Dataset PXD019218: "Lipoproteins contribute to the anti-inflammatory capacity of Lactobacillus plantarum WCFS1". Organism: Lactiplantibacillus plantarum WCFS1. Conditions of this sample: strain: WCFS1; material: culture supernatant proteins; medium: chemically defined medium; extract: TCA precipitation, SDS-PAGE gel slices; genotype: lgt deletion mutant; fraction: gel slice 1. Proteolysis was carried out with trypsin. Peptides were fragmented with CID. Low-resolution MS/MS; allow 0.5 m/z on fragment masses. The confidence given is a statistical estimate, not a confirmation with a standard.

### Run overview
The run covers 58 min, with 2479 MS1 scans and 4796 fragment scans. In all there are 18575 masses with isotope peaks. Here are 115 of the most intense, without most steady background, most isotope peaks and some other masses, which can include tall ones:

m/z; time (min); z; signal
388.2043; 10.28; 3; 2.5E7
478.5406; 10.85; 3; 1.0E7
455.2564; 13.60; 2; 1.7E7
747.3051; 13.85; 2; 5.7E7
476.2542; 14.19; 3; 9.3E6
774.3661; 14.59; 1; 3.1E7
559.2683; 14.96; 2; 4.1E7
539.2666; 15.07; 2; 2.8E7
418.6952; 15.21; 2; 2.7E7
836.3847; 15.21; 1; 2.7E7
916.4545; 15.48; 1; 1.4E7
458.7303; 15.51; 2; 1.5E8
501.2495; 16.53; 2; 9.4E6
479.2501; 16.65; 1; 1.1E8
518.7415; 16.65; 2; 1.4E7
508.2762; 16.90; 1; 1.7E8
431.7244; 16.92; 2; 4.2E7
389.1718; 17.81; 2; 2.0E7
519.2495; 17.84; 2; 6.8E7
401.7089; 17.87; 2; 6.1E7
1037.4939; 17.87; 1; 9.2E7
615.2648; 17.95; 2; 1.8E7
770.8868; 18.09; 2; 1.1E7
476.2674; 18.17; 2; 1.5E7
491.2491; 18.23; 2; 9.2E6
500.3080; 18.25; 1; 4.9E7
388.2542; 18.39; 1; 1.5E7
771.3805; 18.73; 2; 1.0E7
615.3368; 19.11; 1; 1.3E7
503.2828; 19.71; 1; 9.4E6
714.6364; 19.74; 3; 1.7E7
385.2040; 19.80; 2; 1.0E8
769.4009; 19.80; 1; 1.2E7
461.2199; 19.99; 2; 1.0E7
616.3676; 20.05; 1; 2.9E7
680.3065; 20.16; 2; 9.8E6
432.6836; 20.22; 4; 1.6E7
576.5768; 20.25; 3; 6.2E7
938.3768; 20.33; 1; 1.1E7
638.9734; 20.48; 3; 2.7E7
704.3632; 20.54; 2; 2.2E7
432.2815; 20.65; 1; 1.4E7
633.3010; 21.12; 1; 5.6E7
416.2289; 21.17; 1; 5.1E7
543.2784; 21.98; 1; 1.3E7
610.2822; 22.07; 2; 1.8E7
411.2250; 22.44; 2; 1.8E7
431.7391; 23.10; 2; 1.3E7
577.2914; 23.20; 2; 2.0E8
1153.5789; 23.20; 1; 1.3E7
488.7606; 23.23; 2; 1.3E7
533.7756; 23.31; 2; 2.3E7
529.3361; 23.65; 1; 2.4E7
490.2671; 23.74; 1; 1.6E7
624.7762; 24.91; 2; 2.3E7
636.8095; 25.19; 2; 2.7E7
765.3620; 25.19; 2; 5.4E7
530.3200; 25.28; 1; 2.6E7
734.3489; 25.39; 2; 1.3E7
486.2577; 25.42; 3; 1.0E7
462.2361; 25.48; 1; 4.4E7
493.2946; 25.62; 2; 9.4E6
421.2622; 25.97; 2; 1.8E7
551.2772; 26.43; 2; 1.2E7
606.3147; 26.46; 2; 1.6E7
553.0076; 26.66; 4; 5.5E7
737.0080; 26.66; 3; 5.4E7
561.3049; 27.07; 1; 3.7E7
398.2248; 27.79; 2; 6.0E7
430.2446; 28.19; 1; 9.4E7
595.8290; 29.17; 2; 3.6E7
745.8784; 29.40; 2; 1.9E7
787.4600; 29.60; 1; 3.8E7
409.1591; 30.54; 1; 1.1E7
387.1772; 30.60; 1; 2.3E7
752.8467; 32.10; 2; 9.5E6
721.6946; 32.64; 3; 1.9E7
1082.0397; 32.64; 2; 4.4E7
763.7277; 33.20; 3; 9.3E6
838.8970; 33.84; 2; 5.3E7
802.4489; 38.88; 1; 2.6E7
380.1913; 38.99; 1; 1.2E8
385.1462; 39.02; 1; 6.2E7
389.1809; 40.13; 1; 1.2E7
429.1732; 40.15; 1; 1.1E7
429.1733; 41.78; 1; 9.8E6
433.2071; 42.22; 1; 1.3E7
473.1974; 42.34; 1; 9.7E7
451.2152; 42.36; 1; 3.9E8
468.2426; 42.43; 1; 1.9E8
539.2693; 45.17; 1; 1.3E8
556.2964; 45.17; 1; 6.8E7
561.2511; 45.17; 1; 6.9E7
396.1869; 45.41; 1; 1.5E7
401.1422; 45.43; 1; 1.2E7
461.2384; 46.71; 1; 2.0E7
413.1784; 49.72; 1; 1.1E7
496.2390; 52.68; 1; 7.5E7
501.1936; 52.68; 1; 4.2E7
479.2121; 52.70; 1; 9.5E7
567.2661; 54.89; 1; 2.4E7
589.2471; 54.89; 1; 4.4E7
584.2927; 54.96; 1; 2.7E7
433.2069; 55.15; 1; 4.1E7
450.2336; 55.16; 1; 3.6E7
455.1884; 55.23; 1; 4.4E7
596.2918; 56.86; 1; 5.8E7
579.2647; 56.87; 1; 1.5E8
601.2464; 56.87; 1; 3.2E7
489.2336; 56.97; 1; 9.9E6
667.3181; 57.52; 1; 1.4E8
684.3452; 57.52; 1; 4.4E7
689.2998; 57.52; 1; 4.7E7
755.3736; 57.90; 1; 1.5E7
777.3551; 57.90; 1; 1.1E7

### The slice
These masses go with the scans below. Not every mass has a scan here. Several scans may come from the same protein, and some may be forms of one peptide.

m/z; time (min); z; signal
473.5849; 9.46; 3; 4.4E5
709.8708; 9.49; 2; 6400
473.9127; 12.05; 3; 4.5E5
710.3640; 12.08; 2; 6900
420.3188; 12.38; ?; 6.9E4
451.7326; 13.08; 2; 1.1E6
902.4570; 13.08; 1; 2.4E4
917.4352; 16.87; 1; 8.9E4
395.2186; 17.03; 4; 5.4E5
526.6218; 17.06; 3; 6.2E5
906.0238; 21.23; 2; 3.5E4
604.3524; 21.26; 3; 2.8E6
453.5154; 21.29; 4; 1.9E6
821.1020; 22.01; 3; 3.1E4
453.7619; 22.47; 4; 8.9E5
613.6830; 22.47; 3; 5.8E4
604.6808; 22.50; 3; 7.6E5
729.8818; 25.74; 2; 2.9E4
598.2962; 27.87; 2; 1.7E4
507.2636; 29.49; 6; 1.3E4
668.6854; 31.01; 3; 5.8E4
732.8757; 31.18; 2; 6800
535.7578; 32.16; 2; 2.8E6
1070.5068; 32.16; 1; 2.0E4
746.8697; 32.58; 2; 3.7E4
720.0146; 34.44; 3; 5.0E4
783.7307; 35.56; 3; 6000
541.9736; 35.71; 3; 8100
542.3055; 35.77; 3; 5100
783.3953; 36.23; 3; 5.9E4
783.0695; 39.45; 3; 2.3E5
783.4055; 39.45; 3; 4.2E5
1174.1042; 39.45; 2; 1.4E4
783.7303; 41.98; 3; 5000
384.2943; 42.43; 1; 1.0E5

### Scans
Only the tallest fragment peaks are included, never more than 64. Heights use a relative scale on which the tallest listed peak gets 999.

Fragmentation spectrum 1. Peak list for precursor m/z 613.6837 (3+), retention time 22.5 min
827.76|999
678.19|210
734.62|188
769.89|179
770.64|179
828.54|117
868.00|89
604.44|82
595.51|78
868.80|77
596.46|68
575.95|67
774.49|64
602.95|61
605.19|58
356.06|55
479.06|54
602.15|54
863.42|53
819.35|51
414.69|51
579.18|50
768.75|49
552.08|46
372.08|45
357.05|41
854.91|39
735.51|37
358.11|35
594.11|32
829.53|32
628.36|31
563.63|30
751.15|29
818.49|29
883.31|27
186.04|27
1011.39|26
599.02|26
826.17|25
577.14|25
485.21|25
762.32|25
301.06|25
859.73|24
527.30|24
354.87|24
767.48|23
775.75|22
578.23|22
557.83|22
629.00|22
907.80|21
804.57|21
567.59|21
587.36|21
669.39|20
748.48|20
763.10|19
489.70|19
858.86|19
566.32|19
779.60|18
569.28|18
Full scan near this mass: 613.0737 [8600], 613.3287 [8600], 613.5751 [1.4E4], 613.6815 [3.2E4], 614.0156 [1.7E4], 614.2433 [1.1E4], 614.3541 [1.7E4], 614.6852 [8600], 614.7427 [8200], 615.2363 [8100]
Plausible peptides:
1. NADAIVNGKKPVSS[+27.9949]LGIK	tentative
2. NADAIVNGKKPVS[+27.9949]SLGIK	doubtful
These differ only in where the modification sits.
Source protein: Oligopeptide ABC transporter, substrate binding protein (oppA, F9UN51), if the peptide is right
Matched peaks, assuming the first: 827.76 is y16 2+; 678.19 is y13 2+; 734.62 is y14 2+; 769.89 is y15 2+; 604.44 is b12 2+; 372.08 is b4; 628.36 is y12 2+; 186.04 is b2; 485.21 is b5; 301.06 is b3

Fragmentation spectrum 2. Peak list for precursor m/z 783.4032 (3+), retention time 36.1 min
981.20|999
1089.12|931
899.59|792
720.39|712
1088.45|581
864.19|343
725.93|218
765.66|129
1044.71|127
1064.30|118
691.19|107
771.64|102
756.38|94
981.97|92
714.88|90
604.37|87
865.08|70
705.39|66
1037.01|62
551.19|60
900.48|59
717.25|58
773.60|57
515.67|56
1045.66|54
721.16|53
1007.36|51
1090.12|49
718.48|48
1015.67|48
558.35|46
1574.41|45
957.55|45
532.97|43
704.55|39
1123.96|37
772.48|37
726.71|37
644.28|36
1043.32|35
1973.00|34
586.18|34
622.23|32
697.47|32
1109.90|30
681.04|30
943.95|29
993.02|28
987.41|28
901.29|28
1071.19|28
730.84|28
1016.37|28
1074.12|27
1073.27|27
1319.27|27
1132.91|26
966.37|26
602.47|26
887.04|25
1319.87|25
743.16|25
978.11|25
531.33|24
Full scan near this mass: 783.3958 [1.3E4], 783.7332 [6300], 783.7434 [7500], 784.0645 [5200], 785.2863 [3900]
Plausible peptides:
1. TASQYAYLYSGIKNADAIVN[+0.9840]GK	fairly confident
Source protein: Oligopeptide ABC transporter, substrate binding protein (oppA, F9UN51)
Matched peaks: 981.20 is y18 2+; 899.59 is y17 2+; 720.39 is y20-H2O 3+ or y20-NH3 3+; 1088.45 is y20 2+; 864.19 is y16 2+; 725.93 is y14 2+; 1044.71 is y19 2+ or b9-NH3; 1064.30 is b20-H2O 2+; 691.19 is y19-H2O 3+; 714.88 is b13-H2O 2+; 604.37 is b6-H2O; 551.19 is b5; 1015.67 is b19 2+; 644.28 is y13 2+; 622.23 is b6; 1073.27 is b20 2+; 602.47 is y6; 531.33 is y5

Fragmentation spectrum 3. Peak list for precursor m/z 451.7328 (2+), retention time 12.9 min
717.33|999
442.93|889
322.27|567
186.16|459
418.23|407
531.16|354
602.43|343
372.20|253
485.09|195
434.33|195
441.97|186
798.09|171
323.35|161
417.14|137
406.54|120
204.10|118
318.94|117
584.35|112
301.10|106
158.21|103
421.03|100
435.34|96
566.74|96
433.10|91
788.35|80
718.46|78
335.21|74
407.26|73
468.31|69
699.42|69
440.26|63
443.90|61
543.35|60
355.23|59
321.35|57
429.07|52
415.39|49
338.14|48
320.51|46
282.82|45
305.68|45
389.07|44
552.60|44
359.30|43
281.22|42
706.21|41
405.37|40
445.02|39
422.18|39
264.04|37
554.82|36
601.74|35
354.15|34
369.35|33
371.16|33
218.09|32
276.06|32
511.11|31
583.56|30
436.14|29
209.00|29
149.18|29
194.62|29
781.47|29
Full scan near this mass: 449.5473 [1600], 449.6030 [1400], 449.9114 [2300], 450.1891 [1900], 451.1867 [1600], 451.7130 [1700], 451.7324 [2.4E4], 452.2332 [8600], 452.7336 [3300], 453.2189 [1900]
Plausible peptides:
1. NADAIVN[+0.9840]GK	confident
Source protein: Oligopeptide ABC transporter, substrate binding protein (oppA, F9UN51)
Matched peaks: 717.33 is y7; 442.93 is precursor-H2O 2+; 186.16 is b2; 418.23 is y4; 531.16 is y5; 602.43 is y6; 372.20 is b4; 485.09 is b5; 204.10 is y2; 318.94 is y3; 584.35 is b6; 301.10 is b3; 158.21 is a2; 788.35 is y8; 718.46 is y7 isotope; 468.31 is b5-NH3; 355.23 is b4-NH3; 354.15 is b4-H2O

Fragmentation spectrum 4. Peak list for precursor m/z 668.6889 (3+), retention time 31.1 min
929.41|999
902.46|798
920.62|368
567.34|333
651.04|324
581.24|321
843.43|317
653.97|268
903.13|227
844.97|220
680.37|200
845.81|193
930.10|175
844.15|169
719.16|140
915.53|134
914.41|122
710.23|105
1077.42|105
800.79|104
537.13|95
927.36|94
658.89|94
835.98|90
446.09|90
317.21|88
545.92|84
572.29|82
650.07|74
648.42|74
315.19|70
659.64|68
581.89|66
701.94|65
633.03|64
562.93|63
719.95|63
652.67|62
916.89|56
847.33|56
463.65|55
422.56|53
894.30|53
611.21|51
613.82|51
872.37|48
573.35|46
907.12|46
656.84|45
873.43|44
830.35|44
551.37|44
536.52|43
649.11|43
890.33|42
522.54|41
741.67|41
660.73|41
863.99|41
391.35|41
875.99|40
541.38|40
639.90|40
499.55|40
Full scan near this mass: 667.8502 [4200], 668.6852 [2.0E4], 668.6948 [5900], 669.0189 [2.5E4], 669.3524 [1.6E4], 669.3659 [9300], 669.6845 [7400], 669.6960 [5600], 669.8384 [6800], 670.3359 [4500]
Plausible peptides:
1. TVNPKTASQYAYLYSGIK	confident
Source protein: Oligopeptide ABC transporter, substrate binding protein (oppA, F9UN51)
Matched peaks: 929.41 is b17 2+; 902.46 is y16 2+; 920.62 is b17-H2O 2+; 567.34 is y5; 581.24 is b11 2+; 843.43 is y7; 653.97 is b12-H2O 2+; 680.37 is y6; 719.16 is b13 2+; 914.41 is y8; 710.23 is b13-H2O 2+; 1077.42 is y9; 800.79 is b14 2+; 927.36 is b9; 317.21 is y3; 545.92 is b10 2+; 572.29 is b11-H2O 2+; 315.19 is b3

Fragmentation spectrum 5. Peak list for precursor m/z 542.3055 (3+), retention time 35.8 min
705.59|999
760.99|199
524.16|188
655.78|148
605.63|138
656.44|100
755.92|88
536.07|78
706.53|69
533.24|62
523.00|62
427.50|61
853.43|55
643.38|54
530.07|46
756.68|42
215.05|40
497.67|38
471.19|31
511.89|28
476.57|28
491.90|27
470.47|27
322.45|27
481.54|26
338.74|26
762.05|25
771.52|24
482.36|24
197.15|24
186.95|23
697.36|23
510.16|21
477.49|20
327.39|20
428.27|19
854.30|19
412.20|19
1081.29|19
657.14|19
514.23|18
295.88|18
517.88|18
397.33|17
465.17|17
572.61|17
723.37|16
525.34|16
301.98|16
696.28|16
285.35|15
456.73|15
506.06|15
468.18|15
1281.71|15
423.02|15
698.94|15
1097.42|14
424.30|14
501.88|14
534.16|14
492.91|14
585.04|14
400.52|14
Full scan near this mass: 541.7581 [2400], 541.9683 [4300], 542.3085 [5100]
Plausible peptides:
1. LTVTLDKPIAYFDK picked at isotope +1	confident
Source protein: Oligopeptide ABC transporter, substrate binding protein (oppA, F9UN51)
Matched peaks: 705.59 is y12 2+; 655.78 is y11 2+; 605.63 is y10 2+; 755.92 is y13 2+; 536.07 is precursor-H2O 3+; 427.50 is y7 2+; 853.43 is y7; 215.05 is b2; 771.52 is b7; 197.15 is b2-H2O; 854.30 is y7 isotope

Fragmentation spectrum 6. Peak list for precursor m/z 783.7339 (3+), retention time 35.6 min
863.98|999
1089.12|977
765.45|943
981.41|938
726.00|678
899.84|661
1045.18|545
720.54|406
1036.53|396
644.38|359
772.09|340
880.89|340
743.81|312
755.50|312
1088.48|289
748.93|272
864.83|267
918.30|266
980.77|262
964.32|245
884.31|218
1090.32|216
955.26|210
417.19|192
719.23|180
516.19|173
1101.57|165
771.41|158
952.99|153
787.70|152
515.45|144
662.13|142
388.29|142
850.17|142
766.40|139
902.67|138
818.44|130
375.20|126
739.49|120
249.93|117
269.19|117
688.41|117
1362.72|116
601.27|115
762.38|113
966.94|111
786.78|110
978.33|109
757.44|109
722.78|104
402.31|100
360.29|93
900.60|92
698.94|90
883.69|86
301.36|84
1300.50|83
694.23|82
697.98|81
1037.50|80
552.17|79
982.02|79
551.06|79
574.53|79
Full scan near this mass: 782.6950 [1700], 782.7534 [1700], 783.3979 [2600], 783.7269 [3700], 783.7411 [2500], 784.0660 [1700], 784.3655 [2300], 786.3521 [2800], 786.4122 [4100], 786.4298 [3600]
Plausible peptides:
1. TASQYAYLYSGIKN[+0.9840]ADAIVNGK picked at isotope +1	fairly confident
Source protein: Oligopeptide ABC transporter, substrate binding protein (oppA, F9UN51)
Matched peaks: 863.98 is y16 2+; 981.41 is y18 2+; 726.00 is y14 2+; 899.84 is y17 2+; 1045.18 is y19 2+; 644.38 is y13 2+; 1088.48 is y20 2+; 417.19 is y4; 1101.57 is b21 2+; 388.29 is b4; 902.67 is y9; 601.27 is y6; 966.94 is b18 2+; 301.36 is y6 2+; 551.06 is b5

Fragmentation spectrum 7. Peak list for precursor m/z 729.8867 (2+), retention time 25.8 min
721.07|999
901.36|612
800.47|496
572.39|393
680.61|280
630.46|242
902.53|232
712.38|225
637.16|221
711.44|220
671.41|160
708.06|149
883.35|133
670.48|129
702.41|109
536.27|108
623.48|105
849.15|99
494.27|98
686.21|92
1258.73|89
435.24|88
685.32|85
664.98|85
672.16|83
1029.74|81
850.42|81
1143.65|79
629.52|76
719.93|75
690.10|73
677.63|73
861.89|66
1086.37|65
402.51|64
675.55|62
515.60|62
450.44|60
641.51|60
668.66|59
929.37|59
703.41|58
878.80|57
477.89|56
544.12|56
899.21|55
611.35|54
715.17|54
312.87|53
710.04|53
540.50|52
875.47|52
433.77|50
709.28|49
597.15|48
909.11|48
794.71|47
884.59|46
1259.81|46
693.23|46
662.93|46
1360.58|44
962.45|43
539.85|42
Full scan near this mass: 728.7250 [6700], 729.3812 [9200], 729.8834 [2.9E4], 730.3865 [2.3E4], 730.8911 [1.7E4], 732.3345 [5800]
Plausible peptides:
1. VTN[+0.9840]GGKTYTFTLR	confident
Source protein: Oligopeptide ABC transporter, substrate binding protein (oppA, F9UN51)
Matched peaks: 721.07 is precursor-H2O 2+; 901.36 is y7; 800.47 is y6; 572.39 is y10 2+; 680.61 is y12 2+; 902.53 is y7 isotope; 637.16 is y5; 671.41 is y12-H2O 2+; 883.35 is y7-H2O; 536.27 is y4; 1258.73 is y11; 1029.74 is y8; 1143.65 is y10; 1259.81 is y11 isotope

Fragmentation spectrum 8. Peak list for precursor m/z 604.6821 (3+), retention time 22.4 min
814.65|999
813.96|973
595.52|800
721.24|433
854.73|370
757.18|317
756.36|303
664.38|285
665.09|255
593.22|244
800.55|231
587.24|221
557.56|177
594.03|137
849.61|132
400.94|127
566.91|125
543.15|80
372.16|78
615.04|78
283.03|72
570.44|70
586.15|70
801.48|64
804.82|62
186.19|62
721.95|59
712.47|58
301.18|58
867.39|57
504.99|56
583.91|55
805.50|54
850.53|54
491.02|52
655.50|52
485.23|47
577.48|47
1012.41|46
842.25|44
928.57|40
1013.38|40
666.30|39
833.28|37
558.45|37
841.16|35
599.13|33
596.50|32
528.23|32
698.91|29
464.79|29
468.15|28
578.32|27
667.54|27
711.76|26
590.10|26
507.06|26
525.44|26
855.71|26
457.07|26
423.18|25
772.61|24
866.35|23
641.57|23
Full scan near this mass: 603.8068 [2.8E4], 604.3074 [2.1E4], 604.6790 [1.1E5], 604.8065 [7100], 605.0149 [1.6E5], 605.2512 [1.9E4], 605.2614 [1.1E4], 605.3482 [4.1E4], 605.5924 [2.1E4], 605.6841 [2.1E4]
Compared with scan 3, the neutral mass is about 909.57 Da heavier. Shared peaks include scan 3's b2, b3, b4 and b5.
Plausible peptides:
1. NADAIVN[+0.9840]GKKPVSSLGIK	fairly confident
Source protein: Oligopeptide ABC transporter, substrate binding protein (oppA, F9UN51)
Matched peaks: 813.96 is y16 2+; 721.24 is y14 2+; 756.36 is b8; 664.38 is y13 2+; 800.55 is y8; 587.24 is y6-NH3; 557.56 is y11 2+; 849.61 is y17 2+; 400.94 is y8 2+; 566.91 is y17 3+; 543.15 is y16 3+; 372.16 is b4; 615.04 is y12 2+; 801.48 is y8 isotope; 186.19 is b2; 301.18 is b3; 485.23 is b5; 1012.41 is b10; 928.57 is y9; 464.79 is y9 2+

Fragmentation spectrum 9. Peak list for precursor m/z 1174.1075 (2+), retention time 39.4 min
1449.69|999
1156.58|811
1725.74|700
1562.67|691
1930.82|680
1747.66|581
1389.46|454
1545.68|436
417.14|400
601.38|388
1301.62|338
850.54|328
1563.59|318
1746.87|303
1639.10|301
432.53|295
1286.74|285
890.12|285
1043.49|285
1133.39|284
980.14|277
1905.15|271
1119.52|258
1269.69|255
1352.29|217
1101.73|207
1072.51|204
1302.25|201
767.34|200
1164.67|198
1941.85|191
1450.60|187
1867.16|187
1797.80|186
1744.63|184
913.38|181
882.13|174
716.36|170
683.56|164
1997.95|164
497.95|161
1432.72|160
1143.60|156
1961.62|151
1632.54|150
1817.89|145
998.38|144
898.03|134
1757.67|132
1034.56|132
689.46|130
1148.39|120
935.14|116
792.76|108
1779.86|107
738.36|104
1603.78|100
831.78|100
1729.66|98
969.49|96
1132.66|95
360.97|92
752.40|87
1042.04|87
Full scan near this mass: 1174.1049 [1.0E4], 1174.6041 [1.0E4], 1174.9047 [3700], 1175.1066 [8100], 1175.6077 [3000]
Plausible peptides:
1. TASQYAYLYSGIKNADAIVNGK	confident
Source protein: Oligopeptide ABC transporter, substrate binding protein (oppA, F9UN51)
Matched peaks: 1449.69 is y14; 1725.74 is y16; 1562.67 is y15; 1930.82 is b18; 417.14 is y4; 601.38 is y6; 1301.62 is b12-NH3; 1563.59 is y15 isotope; 1746.87 is b16; 1286.74 is y13; 890.12 is y17-H2O 2+; 1043.49 is b9-H2O; 1269.69 is y13-NH3; 1072.51 is b20 2+; 767.34 is b7-H2O; 1941.85 is y18-H2O; 1450.60 is y14 isotope; 716.36 is y7; 1432.72 is y14-NH3; 1817.89 is b17; 1148.39 is b10; 1779.86 is y17-NH3; 1729.66 is b16-NH3

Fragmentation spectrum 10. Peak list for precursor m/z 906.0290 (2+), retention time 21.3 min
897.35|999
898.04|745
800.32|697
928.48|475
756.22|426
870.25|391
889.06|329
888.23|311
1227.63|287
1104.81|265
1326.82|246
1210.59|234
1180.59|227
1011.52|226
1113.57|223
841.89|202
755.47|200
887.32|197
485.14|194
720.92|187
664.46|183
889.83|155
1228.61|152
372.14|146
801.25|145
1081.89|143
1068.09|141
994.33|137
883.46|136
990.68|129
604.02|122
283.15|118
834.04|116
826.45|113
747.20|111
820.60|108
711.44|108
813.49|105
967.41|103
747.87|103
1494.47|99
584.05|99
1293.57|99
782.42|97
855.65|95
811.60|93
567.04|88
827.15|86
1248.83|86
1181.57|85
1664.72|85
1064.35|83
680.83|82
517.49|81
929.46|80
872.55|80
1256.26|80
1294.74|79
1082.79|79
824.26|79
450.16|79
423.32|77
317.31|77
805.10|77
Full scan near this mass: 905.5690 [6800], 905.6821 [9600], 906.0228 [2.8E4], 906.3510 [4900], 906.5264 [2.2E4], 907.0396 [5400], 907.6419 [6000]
Compared with scan 8, the neutral mass is about 0.98 Da lighter. The peaks in common include that scan's b4, b5, y8, y9 and y16 2+.
Plausible peptides:
1. NADAIVNGKKPVSSLGIK	confident
Source protein: Oligopeptide ABC transporter, substrate binding protein (oppA, F9UN51)
Matched peaks: 897.35 is precursor-H2O 2+; 800.32 is y8; 928.48 is y9; 756.22 is y15 2+; 1227.63 is y12; 1326.82 is y13; 1210.59 is y12-NH3; 1011.52 is b10; 1113.57 is y11; 485.14 is b5; 1228.61 is y12 isotope; 372.14 is b4; 801.25 is y8 isotope; 883.46 is b9; 283.15 is b3-H2O; 813.49 is y16 2+; 782.42 is y8-H2O; 1664.72 is b17; 929.46 is y9 isotope; 317.31 is y3

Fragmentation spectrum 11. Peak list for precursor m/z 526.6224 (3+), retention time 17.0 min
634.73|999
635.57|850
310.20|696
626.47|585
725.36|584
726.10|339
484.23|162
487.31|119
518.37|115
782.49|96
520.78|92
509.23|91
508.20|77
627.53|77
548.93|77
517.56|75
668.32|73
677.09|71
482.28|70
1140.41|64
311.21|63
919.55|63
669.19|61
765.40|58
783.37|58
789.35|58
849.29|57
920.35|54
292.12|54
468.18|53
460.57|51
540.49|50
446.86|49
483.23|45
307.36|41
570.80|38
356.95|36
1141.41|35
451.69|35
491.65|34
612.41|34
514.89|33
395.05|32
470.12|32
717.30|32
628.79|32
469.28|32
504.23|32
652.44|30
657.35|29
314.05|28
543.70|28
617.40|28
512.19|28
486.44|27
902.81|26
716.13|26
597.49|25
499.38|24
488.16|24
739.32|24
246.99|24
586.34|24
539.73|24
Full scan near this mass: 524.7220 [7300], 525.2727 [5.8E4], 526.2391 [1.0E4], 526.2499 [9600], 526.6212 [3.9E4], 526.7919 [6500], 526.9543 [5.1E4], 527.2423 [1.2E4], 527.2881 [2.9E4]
Plausible peptides:
1. KPVSSLGIKADGDYK	confident
Source protein: Oligopeptide ABC transporter, substrate binding protein (oppA, F9UN51)
Matched peaks: 634.73 is b13 2+; 310.20 is y2; 725.36 is y14 2+; 484.23 is y9 2+ or y14 3+; 782.49 is b8; 520.78 is precursor-H2O 3+; 548.93 is b11 2+; 668.32 is y6; 783.37 is b8 isotope; 612.41 is b6; 499.38 is b5

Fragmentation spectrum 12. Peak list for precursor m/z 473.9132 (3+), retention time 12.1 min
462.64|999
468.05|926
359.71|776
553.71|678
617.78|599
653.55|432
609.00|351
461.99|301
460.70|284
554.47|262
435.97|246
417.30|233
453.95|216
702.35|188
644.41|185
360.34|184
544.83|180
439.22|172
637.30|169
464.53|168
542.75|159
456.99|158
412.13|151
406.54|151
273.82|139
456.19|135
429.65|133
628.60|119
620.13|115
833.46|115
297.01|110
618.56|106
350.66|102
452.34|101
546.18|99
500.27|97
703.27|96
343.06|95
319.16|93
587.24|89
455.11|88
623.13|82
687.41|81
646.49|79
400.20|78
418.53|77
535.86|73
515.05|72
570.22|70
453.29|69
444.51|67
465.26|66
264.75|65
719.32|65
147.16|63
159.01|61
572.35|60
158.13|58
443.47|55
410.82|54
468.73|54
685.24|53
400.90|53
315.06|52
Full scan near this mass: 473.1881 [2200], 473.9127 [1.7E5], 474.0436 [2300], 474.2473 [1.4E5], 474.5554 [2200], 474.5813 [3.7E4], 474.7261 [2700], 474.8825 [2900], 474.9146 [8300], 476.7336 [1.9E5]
Plausible peptides:
1. NAKWSN[+0.9840]GDKVTAK	fairly confident
Source protein: Oligopeptide ABC transporter, substrate binding protein (oppA, F9UN51)
Matched peaks: 468.05 is precursor-H2O 3+; 359.71 is y7 2+; 553.71 is y10 2+; 617.78 is y11 2+; 653.55 is y12 2+; 609.00 is y11-H2O 2+; 460.70 is y9 2+; 417.30 is y8 2+; 702.35 is b6; 637.30 is b12 2+; 273.82 is y5 2+; 833.46 is y8; 546.18 is y5; 500.27 is b4; 703.27 is b6 isotope; 319.16 is y3; 587.24 is b5; 400.20 is y4-H2O; 570.22 is b5-NH3; 147.16 is y1; 159.01 is imm. W; 158.13 is a2

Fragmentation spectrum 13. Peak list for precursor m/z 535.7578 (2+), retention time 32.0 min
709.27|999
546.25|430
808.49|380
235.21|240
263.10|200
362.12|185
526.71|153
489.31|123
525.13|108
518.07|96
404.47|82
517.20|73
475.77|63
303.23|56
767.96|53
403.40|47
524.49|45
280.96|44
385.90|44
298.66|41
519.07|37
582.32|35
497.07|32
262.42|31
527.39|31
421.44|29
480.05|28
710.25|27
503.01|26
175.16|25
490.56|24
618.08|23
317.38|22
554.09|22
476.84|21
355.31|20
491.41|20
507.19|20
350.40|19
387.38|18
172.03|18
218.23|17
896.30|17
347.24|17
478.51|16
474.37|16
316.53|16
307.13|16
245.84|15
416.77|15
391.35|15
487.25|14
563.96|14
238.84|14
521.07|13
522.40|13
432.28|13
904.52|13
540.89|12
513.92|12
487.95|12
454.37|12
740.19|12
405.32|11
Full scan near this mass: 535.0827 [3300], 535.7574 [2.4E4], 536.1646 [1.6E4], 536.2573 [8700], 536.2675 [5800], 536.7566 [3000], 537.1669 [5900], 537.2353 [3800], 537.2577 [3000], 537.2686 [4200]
Plausible peptides:
1. DFVYGWQR	confident
Source protein: Oligopeptide ABC transporter, substrate binding protein (oppA, F9UN51)
Matched peaks: 709.27 is y5; 546.25 is y4; 808.49 is y6; 235.21 is a2; 263.10 is b2; 362.12 is b3; 526.71 is precursor-H2O 2+; 489.31 is y3; 525.13 is b4; 404.47 is y6 2+; 303.23 is y2; 582.32 is b5; 710.25 is y5 isotope; 175.16 is y1; 355.31 is y5 2+

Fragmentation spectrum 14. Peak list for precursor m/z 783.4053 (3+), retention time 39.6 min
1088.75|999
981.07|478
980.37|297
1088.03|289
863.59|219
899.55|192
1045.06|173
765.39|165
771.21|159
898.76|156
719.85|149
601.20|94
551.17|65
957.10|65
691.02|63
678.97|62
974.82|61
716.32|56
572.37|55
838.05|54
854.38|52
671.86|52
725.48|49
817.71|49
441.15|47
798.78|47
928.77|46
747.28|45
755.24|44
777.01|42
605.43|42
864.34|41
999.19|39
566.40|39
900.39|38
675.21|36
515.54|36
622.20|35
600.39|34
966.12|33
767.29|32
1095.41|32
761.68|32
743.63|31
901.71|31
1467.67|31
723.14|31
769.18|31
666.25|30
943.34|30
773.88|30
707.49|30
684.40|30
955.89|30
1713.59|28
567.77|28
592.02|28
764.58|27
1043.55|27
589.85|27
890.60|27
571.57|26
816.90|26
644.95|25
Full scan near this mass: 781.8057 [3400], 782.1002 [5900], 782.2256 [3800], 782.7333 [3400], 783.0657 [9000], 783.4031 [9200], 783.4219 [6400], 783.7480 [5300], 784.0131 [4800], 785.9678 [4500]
Plausible peptides:
1. TASQYAYLYSGIKN[+0.9840]ADAIVNGK	tentative
2. TASQYAYLYSGIKNADAIVNGK picked at isotope +1	doubtful
Deamidation and a 13C precursor both add about 1 Da.
Source protein: Oligopeptide ABC transporter, substrate binding protein (oppA, F9UN51), if the peptide is right
Matched peaks, assuming the first: 1088.75 is y20 2+; 981.07 is y18 2+; 863.59 is y16 2+; 899.55 is y17 2+; 1045.06 is y19 2+; 601.20 is y6 or y12 2+; 551.17 is b5; 716.32 is y7; 572.37 is y11 2+; 622.20 is b6; 767.29 is b7-H2O; 816.90 is b15 2+

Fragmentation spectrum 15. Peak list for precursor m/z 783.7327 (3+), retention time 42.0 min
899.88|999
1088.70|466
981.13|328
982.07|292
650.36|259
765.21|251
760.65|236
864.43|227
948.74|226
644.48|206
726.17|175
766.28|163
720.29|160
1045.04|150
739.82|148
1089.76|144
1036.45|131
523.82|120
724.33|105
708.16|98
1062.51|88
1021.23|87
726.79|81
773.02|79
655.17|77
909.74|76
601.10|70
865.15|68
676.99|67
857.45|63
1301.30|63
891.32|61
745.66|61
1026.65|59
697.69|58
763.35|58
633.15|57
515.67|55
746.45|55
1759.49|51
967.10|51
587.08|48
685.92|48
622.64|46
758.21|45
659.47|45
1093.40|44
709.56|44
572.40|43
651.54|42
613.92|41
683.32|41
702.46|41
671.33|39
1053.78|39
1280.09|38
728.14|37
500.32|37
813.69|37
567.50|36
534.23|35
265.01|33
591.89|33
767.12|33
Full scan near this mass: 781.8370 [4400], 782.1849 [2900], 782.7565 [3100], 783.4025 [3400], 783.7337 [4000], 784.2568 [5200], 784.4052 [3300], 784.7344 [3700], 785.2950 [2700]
Plausible peptides:
1. TASQYAYLYSGIKN[+0.9840]ADAIVNGK picked at isotope +1	leaning
Source protein: Oligopeptide ABC transporter, substrate binding protein (oppA, F9UN51), if the peptide is right
Matched peaks: 899.88 is y17 2+; 1088.70 is y20 2+; 981.13 is y18 2+; 864.43 is y16 2+; 644.48 is y13 2+; 726.17 is y14 2+ or y20 3+; 720.29 is y20-H2O 3+; 1045.04 is y19 2+; 1036.45 is y19-H2O 2+ or y19-NH3 2+; 724.33 is b13 2+; 572.40 is y11 2+; 534.23 is b5-NH3; 591.89 is y12-H2O 2+

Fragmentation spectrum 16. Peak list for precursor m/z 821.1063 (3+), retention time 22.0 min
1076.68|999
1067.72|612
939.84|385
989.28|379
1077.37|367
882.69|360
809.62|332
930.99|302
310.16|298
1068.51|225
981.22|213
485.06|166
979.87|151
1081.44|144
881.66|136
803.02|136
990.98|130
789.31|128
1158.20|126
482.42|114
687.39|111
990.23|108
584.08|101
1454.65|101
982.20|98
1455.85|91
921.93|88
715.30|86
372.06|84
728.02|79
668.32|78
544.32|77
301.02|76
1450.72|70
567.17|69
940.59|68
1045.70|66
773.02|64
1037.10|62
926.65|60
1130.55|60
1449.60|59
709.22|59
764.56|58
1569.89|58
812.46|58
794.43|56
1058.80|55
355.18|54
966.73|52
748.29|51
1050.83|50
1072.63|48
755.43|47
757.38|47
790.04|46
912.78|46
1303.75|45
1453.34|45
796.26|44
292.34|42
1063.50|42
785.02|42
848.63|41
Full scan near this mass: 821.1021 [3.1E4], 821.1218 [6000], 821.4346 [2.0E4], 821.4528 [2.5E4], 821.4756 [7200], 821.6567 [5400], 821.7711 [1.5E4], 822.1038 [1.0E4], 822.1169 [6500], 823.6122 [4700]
Compared with scan 8, this peptide measures about 649.27 Da heavier. Shared peaks include scan 8's b3, b4 and b5. Moved by the same mass, divided by the ion's charge: scan 8's y8 to 1449.60 (y14 here), y9 2+ to 789.31 (y15 2+ here), y12 2+ to 939.84 (y18 2+ here), y13 2+ to 989.28 (y19 2+ here), y14 2+ to 1045.70 (y20 2+ here).
Plausible peptides:
1. NADAIVN[+0.9840]GKKPVSSLGIKADGDYK	leaning
Source protein: Oligopeptide ABC transporter, substrate binding protein (oppA, F9UN51), if the peptide is right
Matched peaks: 1076.68 is b22 2+; 1067.72 is b22-H2O 2+; 939.84 is y18 2+; 989.28 is y19 2+; 310.16 is y2; 485.06 is b5; 979.87 is y19-H2O 2+; 1081.44 is y21 2+ or a11; 881.66 is y17 2+; 990.98 is b20 2+; 789.31 is y15 2+; 1158.20 is b23 2+; 482.42 is y4; 584.08 is b6 or y11 2+; 372.06 is b4; 301.02 is b3; 567.17 is b6-NH3; 1045.70 is y20 2+; 1449.60 is y14; 355.18 is b4-NH3; 748.29 is b15 2+; 796.26 is y7

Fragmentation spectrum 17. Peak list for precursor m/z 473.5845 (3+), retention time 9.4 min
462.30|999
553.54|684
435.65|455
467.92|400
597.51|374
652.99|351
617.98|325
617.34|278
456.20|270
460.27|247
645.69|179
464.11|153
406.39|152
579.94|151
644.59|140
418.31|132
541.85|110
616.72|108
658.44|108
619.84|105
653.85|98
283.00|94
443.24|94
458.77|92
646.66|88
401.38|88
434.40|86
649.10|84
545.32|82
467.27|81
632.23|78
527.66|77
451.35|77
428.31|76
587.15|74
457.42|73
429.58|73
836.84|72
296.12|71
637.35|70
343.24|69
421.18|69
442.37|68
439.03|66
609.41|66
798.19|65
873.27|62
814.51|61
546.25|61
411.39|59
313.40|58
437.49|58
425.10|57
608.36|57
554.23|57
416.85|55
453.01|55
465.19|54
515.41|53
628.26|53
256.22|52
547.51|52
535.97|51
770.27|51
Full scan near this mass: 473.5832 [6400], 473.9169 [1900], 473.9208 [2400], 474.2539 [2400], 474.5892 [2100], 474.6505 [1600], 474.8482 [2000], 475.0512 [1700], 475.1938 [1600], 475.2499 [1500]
Relative to scan 12, the neutral mass is about 0.99 Da lighter. Recurring here: that scan's b5, y8 2+, y9 2+, y10 2+ and y11 2+.
Plausible peptides:
1. NAKWSNGDKVTAK	confident
Source protein: Oligopeptide ABC transporter, substrate binding protein (oppA, F9UN51)
Matched peaks: 553.54 is y10 2+; 435.65 is y12 3+; 467.92 is precursor-H2O 3+; 652.99 is y12 2+; 617.34 is y11 2+; 460.27 is y9 2+; 418.31 is y4; 541.85 is b10-H2O 2+; 401.38 is b11 3+ or y4-NH3; 587.15 is b5; 873.27 is b8; 416.85 is y8 2+

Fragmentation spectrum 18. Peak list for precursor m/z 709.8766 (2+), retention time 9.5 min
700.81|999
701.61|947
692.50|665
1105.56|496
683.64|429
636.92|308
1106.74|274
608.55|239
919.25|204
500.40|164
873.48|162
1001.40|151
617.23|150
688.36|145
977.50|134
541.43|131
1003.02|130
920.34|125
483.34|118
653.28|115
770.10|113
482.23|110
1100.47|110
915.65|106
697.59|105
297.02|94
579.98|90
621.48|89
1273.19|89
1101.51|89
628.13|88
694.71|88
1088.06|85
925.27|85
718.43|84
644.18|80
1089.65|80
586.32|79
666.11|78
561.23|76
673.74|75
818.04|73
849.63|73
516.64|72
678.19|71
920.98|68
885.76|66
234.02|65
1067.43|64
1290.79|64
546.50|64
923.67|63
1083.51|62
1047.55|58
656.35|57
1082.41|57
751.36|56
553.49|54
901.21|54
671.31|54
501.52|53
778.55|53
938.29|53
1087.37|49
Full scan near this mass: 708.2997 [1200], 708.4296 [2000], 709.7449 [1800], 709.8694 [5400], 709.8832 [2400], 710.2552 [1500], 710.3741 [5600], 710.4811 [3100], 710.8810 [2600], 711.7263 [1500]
Same neutral mass as scan 17, at another charge and at about the same time. Recurring here: that scan's b8, y10 2+ and y11 2+.
Plausible peptides:
1. NAKWSNGDKVTAK	confident
Source protein: Oligopeptide ABC transporter, substrate binding protein (oppA, F9UN51)
Matched peaks: 700.81 is precursor-H2O 2+; 1105.56 is y10; 636.92 is b12 2+; 1106.74 is y10 isotope; 608.55 is y11-H2O 2+; 919.25 is y9; 500.40 is b4; 873.48 is b8; 1001.40 is b9; 617.23 is y11 2+; 920.34 is y9 isotope; 483.34 is b4-NH3; 482.23 is b4-H2O; 1100.47 is b10; 297.02 is b3-NH3; 1101.51 is b10 isotope; 718.43 is y7; 546.50 is y5; 1083.51 is b10-NH3; 1082.41 is b10-H2O; 553.49 is y10 2+; 501.52 is b4 isotope

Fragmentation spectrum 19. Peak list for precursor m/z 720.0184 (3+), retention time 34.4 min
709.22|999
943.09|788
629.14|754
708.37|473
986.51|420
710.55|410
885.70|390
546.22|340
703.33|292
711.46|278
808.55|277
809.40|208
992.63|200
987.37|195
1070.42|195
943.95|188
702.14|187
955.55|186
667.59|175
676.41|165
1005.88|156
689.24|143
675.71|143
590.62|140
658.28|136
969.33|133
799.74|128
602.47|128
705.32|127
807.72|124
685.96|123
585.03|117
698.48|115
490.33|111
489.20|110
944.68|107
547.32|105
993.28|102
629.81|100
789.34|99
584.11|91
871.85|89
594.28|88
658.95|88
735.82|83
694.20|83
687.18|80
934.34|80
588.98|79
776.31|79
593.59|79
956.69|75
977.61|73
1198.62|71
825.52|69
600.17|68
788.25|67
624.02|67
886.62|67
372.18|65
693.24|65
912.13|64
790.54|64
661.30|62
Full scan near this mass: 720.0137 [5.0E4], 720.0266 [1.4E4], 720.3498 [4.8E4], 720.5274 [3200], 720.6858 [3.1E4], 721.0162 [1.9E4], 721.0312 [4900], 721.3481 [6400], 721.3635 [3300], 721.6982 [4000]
Against scan 13, this peptide measures about 1087.53 Da heavier. Shared peaks include scan 13's y3, y4, y5 and y6.
Plausible peptides:
1. WSN[+0.9840]GDKVTAKDFVYGWQR	fairly confident
Source protein: Oligopeptide ABC transporter, substrate binding protein (oppA, F9UN51)
Matched peaks: 709.22 is y5; 943.09 is y16 2+; 629.14 is y16 3+; 986.51 is y17 2+; 885.70 is y15 2+; 546.22 is y4; 808.55 is y6; 992.63 is b17 2+; 1070.42 is y8; 955.55 is y7; 689.24 is b6; 675.71 is b12 2+; 658.28 is y17 3+; 799.74 is y13 2+; 602.47 is b11 2+; 685.96 is y11 2+; 489.20 is y3; 547.32 is y4 isotope; 735.82 is y12 2+; 956.69 is y7 isotope; 977.61 is y17-H2O 2+; 1198.62 is y9; 788.25 is b7; 372.18 is b3-NH3; 661.30 is a6

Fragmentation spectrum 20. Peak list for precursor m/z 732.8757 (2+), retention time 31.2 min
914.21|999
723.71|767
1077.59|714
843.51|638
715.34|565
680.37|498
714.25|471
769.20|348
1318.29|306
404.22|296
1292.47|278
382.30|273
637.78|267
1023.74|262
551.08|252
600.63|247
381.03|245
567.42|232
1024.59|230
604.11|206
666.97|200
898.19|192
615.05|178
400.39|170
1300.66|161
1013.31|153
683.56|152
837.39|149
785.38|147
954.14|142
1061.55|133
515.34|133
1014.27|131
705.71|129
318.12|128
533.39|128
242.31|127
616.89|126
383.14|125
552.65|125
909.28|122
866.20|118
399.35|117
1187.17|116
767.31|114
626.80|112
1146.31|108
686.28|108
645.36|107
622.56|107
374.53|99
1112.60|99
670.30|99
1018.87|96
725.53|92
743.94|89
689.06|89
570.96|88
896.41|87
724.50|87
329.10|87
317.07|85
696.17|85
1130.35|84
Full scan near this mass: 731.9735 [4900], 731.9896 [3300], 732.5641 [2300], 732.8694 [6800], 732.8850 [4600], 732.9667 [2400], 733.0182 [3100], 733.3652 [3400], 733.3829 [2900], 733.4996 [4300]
Relative to scan 4, the neutral mass is about 539.31 Da lighter. Recurring here: scan 4's y3, y5, y6, y7, y8 and y9.
Plausible peptides:
1. TASQYAYLYSGIK	confident
Source protein: Oligopeptide ABC transporter, substrate binding protein (oppA, F9UN51)
Matched peaks: 914.21 is y8; 723.71 is precursor-H2O 2+; 1077.59 is y9; 843.51 is y7; 680.37 is y6; 1318.29 is b12; 404.22 is y4; 1292.47 is y11; 551.08 is b5; 567.42 is y5; 604.11 is b6-H2O; 898.19 is b8; 1300.66 is b12-H2O; 785.38 is b7; 1061.55 is b9; 767.31 is b7-H2O; 896.41 is y8-H2O; 317.07 is y3; 1130.35 is b10-H2O

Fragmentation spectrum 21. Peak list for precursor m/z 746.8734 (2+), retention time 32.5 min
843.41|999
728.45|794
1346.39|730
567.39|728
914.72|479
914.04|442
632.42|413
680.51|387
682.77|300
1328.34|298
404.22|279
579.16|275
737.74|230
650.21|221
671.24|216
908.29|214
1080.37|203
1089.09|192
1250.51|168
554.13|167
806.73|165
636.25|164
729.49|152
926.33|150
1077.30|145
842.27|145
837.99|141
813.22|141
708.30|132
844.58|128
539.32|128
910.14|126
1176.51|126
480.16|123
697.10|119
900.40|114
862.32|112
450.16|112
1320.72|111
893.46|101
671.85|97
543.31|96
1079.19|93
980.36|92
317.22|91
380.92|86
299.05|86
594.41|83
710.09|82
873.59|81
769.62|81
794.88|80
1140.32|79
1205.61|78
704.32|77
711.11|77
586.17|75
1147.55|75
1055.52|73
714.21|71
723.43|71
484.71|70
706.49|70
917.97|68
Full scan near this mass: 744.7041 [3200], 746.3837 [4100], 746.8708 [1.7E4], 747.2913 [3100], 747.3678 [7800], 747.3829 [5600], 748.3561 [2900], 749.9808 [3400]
Against scan 20, this peptide measures about 28.00 Da heavier. Recurring here: that scan's y3, y4, y5, y6, y7 and y9. Moved by the same mass: that scan's b5 to 579.16, b7 to 813.22, b8 to 926.33, b12 to 1346.39, y11 to 1320.72.
Plausible peptides:
1. TAS[+27.9949]QYAYLYSGIK	leaning
2. T[+27.9949]ASQYAYLYSGIK	doubtful
These differ only in where the modification sits.
Source protein: Oligopeptide ABC transporter, substrate binding protein (oppA, F9UN51)
Matched peaks, assuming the first: 843.41 is y7; 1346.39 is b12; 567.39 is y5; 914.72 is y8; 680.51 is y6; 404.22 is y4; 579.16 is b5; 737.74 is precursor-H2O 2+; 650.21 is b6; 908.29 is b8-H2O; 926.33 is b8; 1077.30 is y9; 813.22 is b7; 844.58 is y7 isotope; 539.32 is y9 2+; 1176.51 is b10; 1320.72 is y11; 317.22 is y3; 299.05 is y3-H2O; 1205.61 is y10

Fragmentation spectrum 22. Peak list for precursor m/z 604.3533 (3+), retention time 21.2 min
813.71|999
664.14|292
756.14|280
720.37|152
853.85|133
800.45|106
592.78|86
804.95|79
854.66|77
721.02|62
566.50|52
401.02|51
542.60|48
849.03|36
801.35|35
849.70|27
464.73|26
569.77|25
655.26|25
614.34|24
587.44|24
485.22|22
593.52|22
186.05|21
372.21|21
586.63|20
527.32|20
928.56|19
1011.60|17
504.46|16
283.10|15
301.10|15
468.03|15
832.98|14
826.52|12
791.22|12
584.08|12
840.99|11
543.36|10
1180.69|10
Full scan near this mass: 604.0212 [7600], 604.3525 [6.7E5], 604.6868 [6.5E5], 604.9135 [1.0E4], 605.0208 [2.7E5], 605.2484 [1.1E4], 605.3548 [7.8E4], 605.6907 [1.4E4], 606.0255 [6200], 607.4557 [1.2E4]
The same neutral mass as scan 10, at another charge and at about the same time. Shared peaks include that scan's b4, b5, b10, y8, y9, y15 2+ and y16 2+.
Plausible peptides:
1. NADAIVNGKKPVSSLGIK	confident
Source protein: Oligopeptide ABC transporter, substrate binding protein (oppA, F9UN51)
Matched peaks: 813.71 is y16 2+; 664.14 is y13 2+; 756.14 is y15 2+; 720.37 is y14 2+; 800.45 is y8; 401.02 is y8 2+; 849.03 is y17 2+; 801.35 is y8 isotope; 464.73 is y9 2+; 614.34 is y12 2+; 587.44 is y6-NH3; 485.22 is b5; 186.05 is b2; 372.21 is b4; 928.56 is y9; 1011.60 is b10; 301.10 is b3

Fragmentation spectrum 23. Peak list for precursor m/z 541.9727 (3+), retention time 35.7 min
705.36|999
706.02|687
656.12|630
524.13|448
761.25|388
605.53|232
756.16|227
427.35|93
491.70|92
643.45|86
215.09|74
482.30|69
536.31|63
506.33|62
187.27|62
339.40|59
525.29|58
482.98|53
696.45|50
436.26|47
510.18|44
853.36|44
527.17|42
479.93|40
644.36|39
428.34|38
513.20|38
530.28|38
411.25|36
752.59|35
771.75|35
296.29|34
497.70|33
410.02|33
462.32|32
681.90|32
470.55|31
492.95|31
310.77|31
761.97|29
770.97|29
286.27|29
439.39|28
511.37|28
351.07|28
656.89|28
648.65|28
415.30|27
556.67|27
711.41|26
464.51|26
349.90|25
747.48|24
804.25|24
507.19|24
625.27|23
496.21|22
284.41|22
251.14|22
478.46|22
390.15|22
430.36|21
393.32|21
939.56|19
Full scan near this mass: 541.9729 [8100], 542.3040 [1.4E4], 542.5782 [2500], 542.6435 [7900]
Plausible peptides:
1. LTVTLDKPIAYFDK	fairly confident
Source protein: Oligopeptide ABC transporter, substrate binding protein (oppA, F9UN51)
Matched peaks: 705.36 is y12 2+; 656.12 is y11 2+; 605.53 is y10 2+; 756.16 is y13 2+ or y6; 427.35 is y7 2+; 491.70 is y8 2+ or b9 2+; 643.45 is b6 or y5; 215.09 is b2; 853.36 is y7; 415.30 is b4

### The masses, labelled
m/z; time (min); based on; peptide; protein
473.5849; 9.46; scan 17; NAKWSNGDKVTAK; oppA
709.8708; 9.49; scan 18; NAKWSNGDKVTAK; oppA
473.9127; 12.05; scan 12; NAKWSN[+0.9840]GDKVTAK; oppA
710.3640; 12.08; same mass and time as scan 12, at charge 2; NAKWSN[+0.9840]GDKVTAK; oppA
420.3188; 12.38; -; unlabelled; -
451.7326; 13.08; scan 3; NADAIVN[+0.9840]GK; oppA
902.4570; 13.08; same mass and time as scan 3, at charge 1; NADAIVN[+0.9840]GK; oppA
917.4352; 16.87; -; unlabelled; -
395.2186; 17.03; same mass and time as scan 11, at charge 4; KPVSSLGIKADGDYK; oppA
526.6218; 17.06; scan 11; KPVSSLGIKADGDYK; oppA
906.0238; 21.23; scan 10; NADAIVNGKKPVSSLGIK; oppA
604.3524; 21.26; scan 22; NADAIVNGKKPVSSLGIK; oppA
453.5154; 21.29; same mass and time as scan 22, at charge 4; NADAIVNGKKPVSSLGIK; oppA
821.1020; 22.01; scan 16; NADAIVN[+0.9840]GKKPVSSLGIKADGDYK (uncertain); oppA, if the peptide is right
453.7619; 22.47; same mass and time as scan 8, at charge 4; NADAIVN[+0.9840]GKKPVSSLGIK; oppA
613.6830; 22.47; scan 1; NADAIVNGKKPVSS[+27.9949]LGIK (uncertain); oppA, if the peptide is right
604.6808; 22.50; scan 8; NADAIVN[+0.9840]GKKPVSSLGIK; oppA
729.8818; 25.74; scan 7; VTN[+0.9840]GGKTYTFTLR; oppA
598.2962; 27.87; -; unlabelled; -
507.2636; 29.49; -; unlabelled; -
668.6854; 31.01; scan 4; TVNPKTASQYAYLYSGIK; oppA
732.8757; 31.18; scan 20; TASQYAYLYSGIK; oppA
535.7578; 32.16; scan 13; DFVYGWQR; oppA
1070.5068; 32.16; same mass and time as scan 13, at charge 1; DFVYGWQR; oppA
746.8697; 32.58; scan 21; TAS[+27.9949]QYAYLYSGIK (site uncertain); oppA
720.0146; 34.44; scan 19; WSN[+0.9840]GDKVTAKDFVYGWQR; oppA
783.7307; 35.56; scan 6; TASQYAYLYSGIKN[+0.9840]ADAIVNGK picked at isotope +1; oppA
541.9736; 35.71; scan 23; LTVTLDKPIAYFDK; oppA
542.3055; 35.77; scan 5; LTVTLDKPIAYFDK picked at isotope +1; oppA
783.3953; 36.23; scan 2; TASQYAYLYSGIKNADAIVN[+0.9840]GK; oppA
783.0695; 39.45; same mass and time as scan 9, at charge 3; TASQYAYLYSGIKNADAIVNGK; oppA
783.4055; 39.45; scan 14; TASQYAYLYSGIKN[+0.9840]ADAIVNGK (only a guess); oppA, if the peptide is right
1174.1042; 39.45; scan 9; TASQYAYLYSGIKNADAIVNGK; oppA
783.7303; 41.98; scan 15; TASQYAYLYSGIKN[+0.9840]ADAIVNGK picked at isotope +1 (uncertain); oppA, if the peptide is right
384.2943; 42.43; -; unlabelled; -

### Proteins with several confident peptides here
- Scans 2, 3, 4, 5, 6, 7, 8, 9, 10, 11, 12, 13, 17, 18, 19, 20, 21, 22 and 23: 11 peptides of Oligopeptide ABC transporter, substrate binding protein (oppA, F9UN51). These scans cover residues 87-99 and 101-177 of its 547 residues. Scans 1, 14, 15 and 16 may belong here too.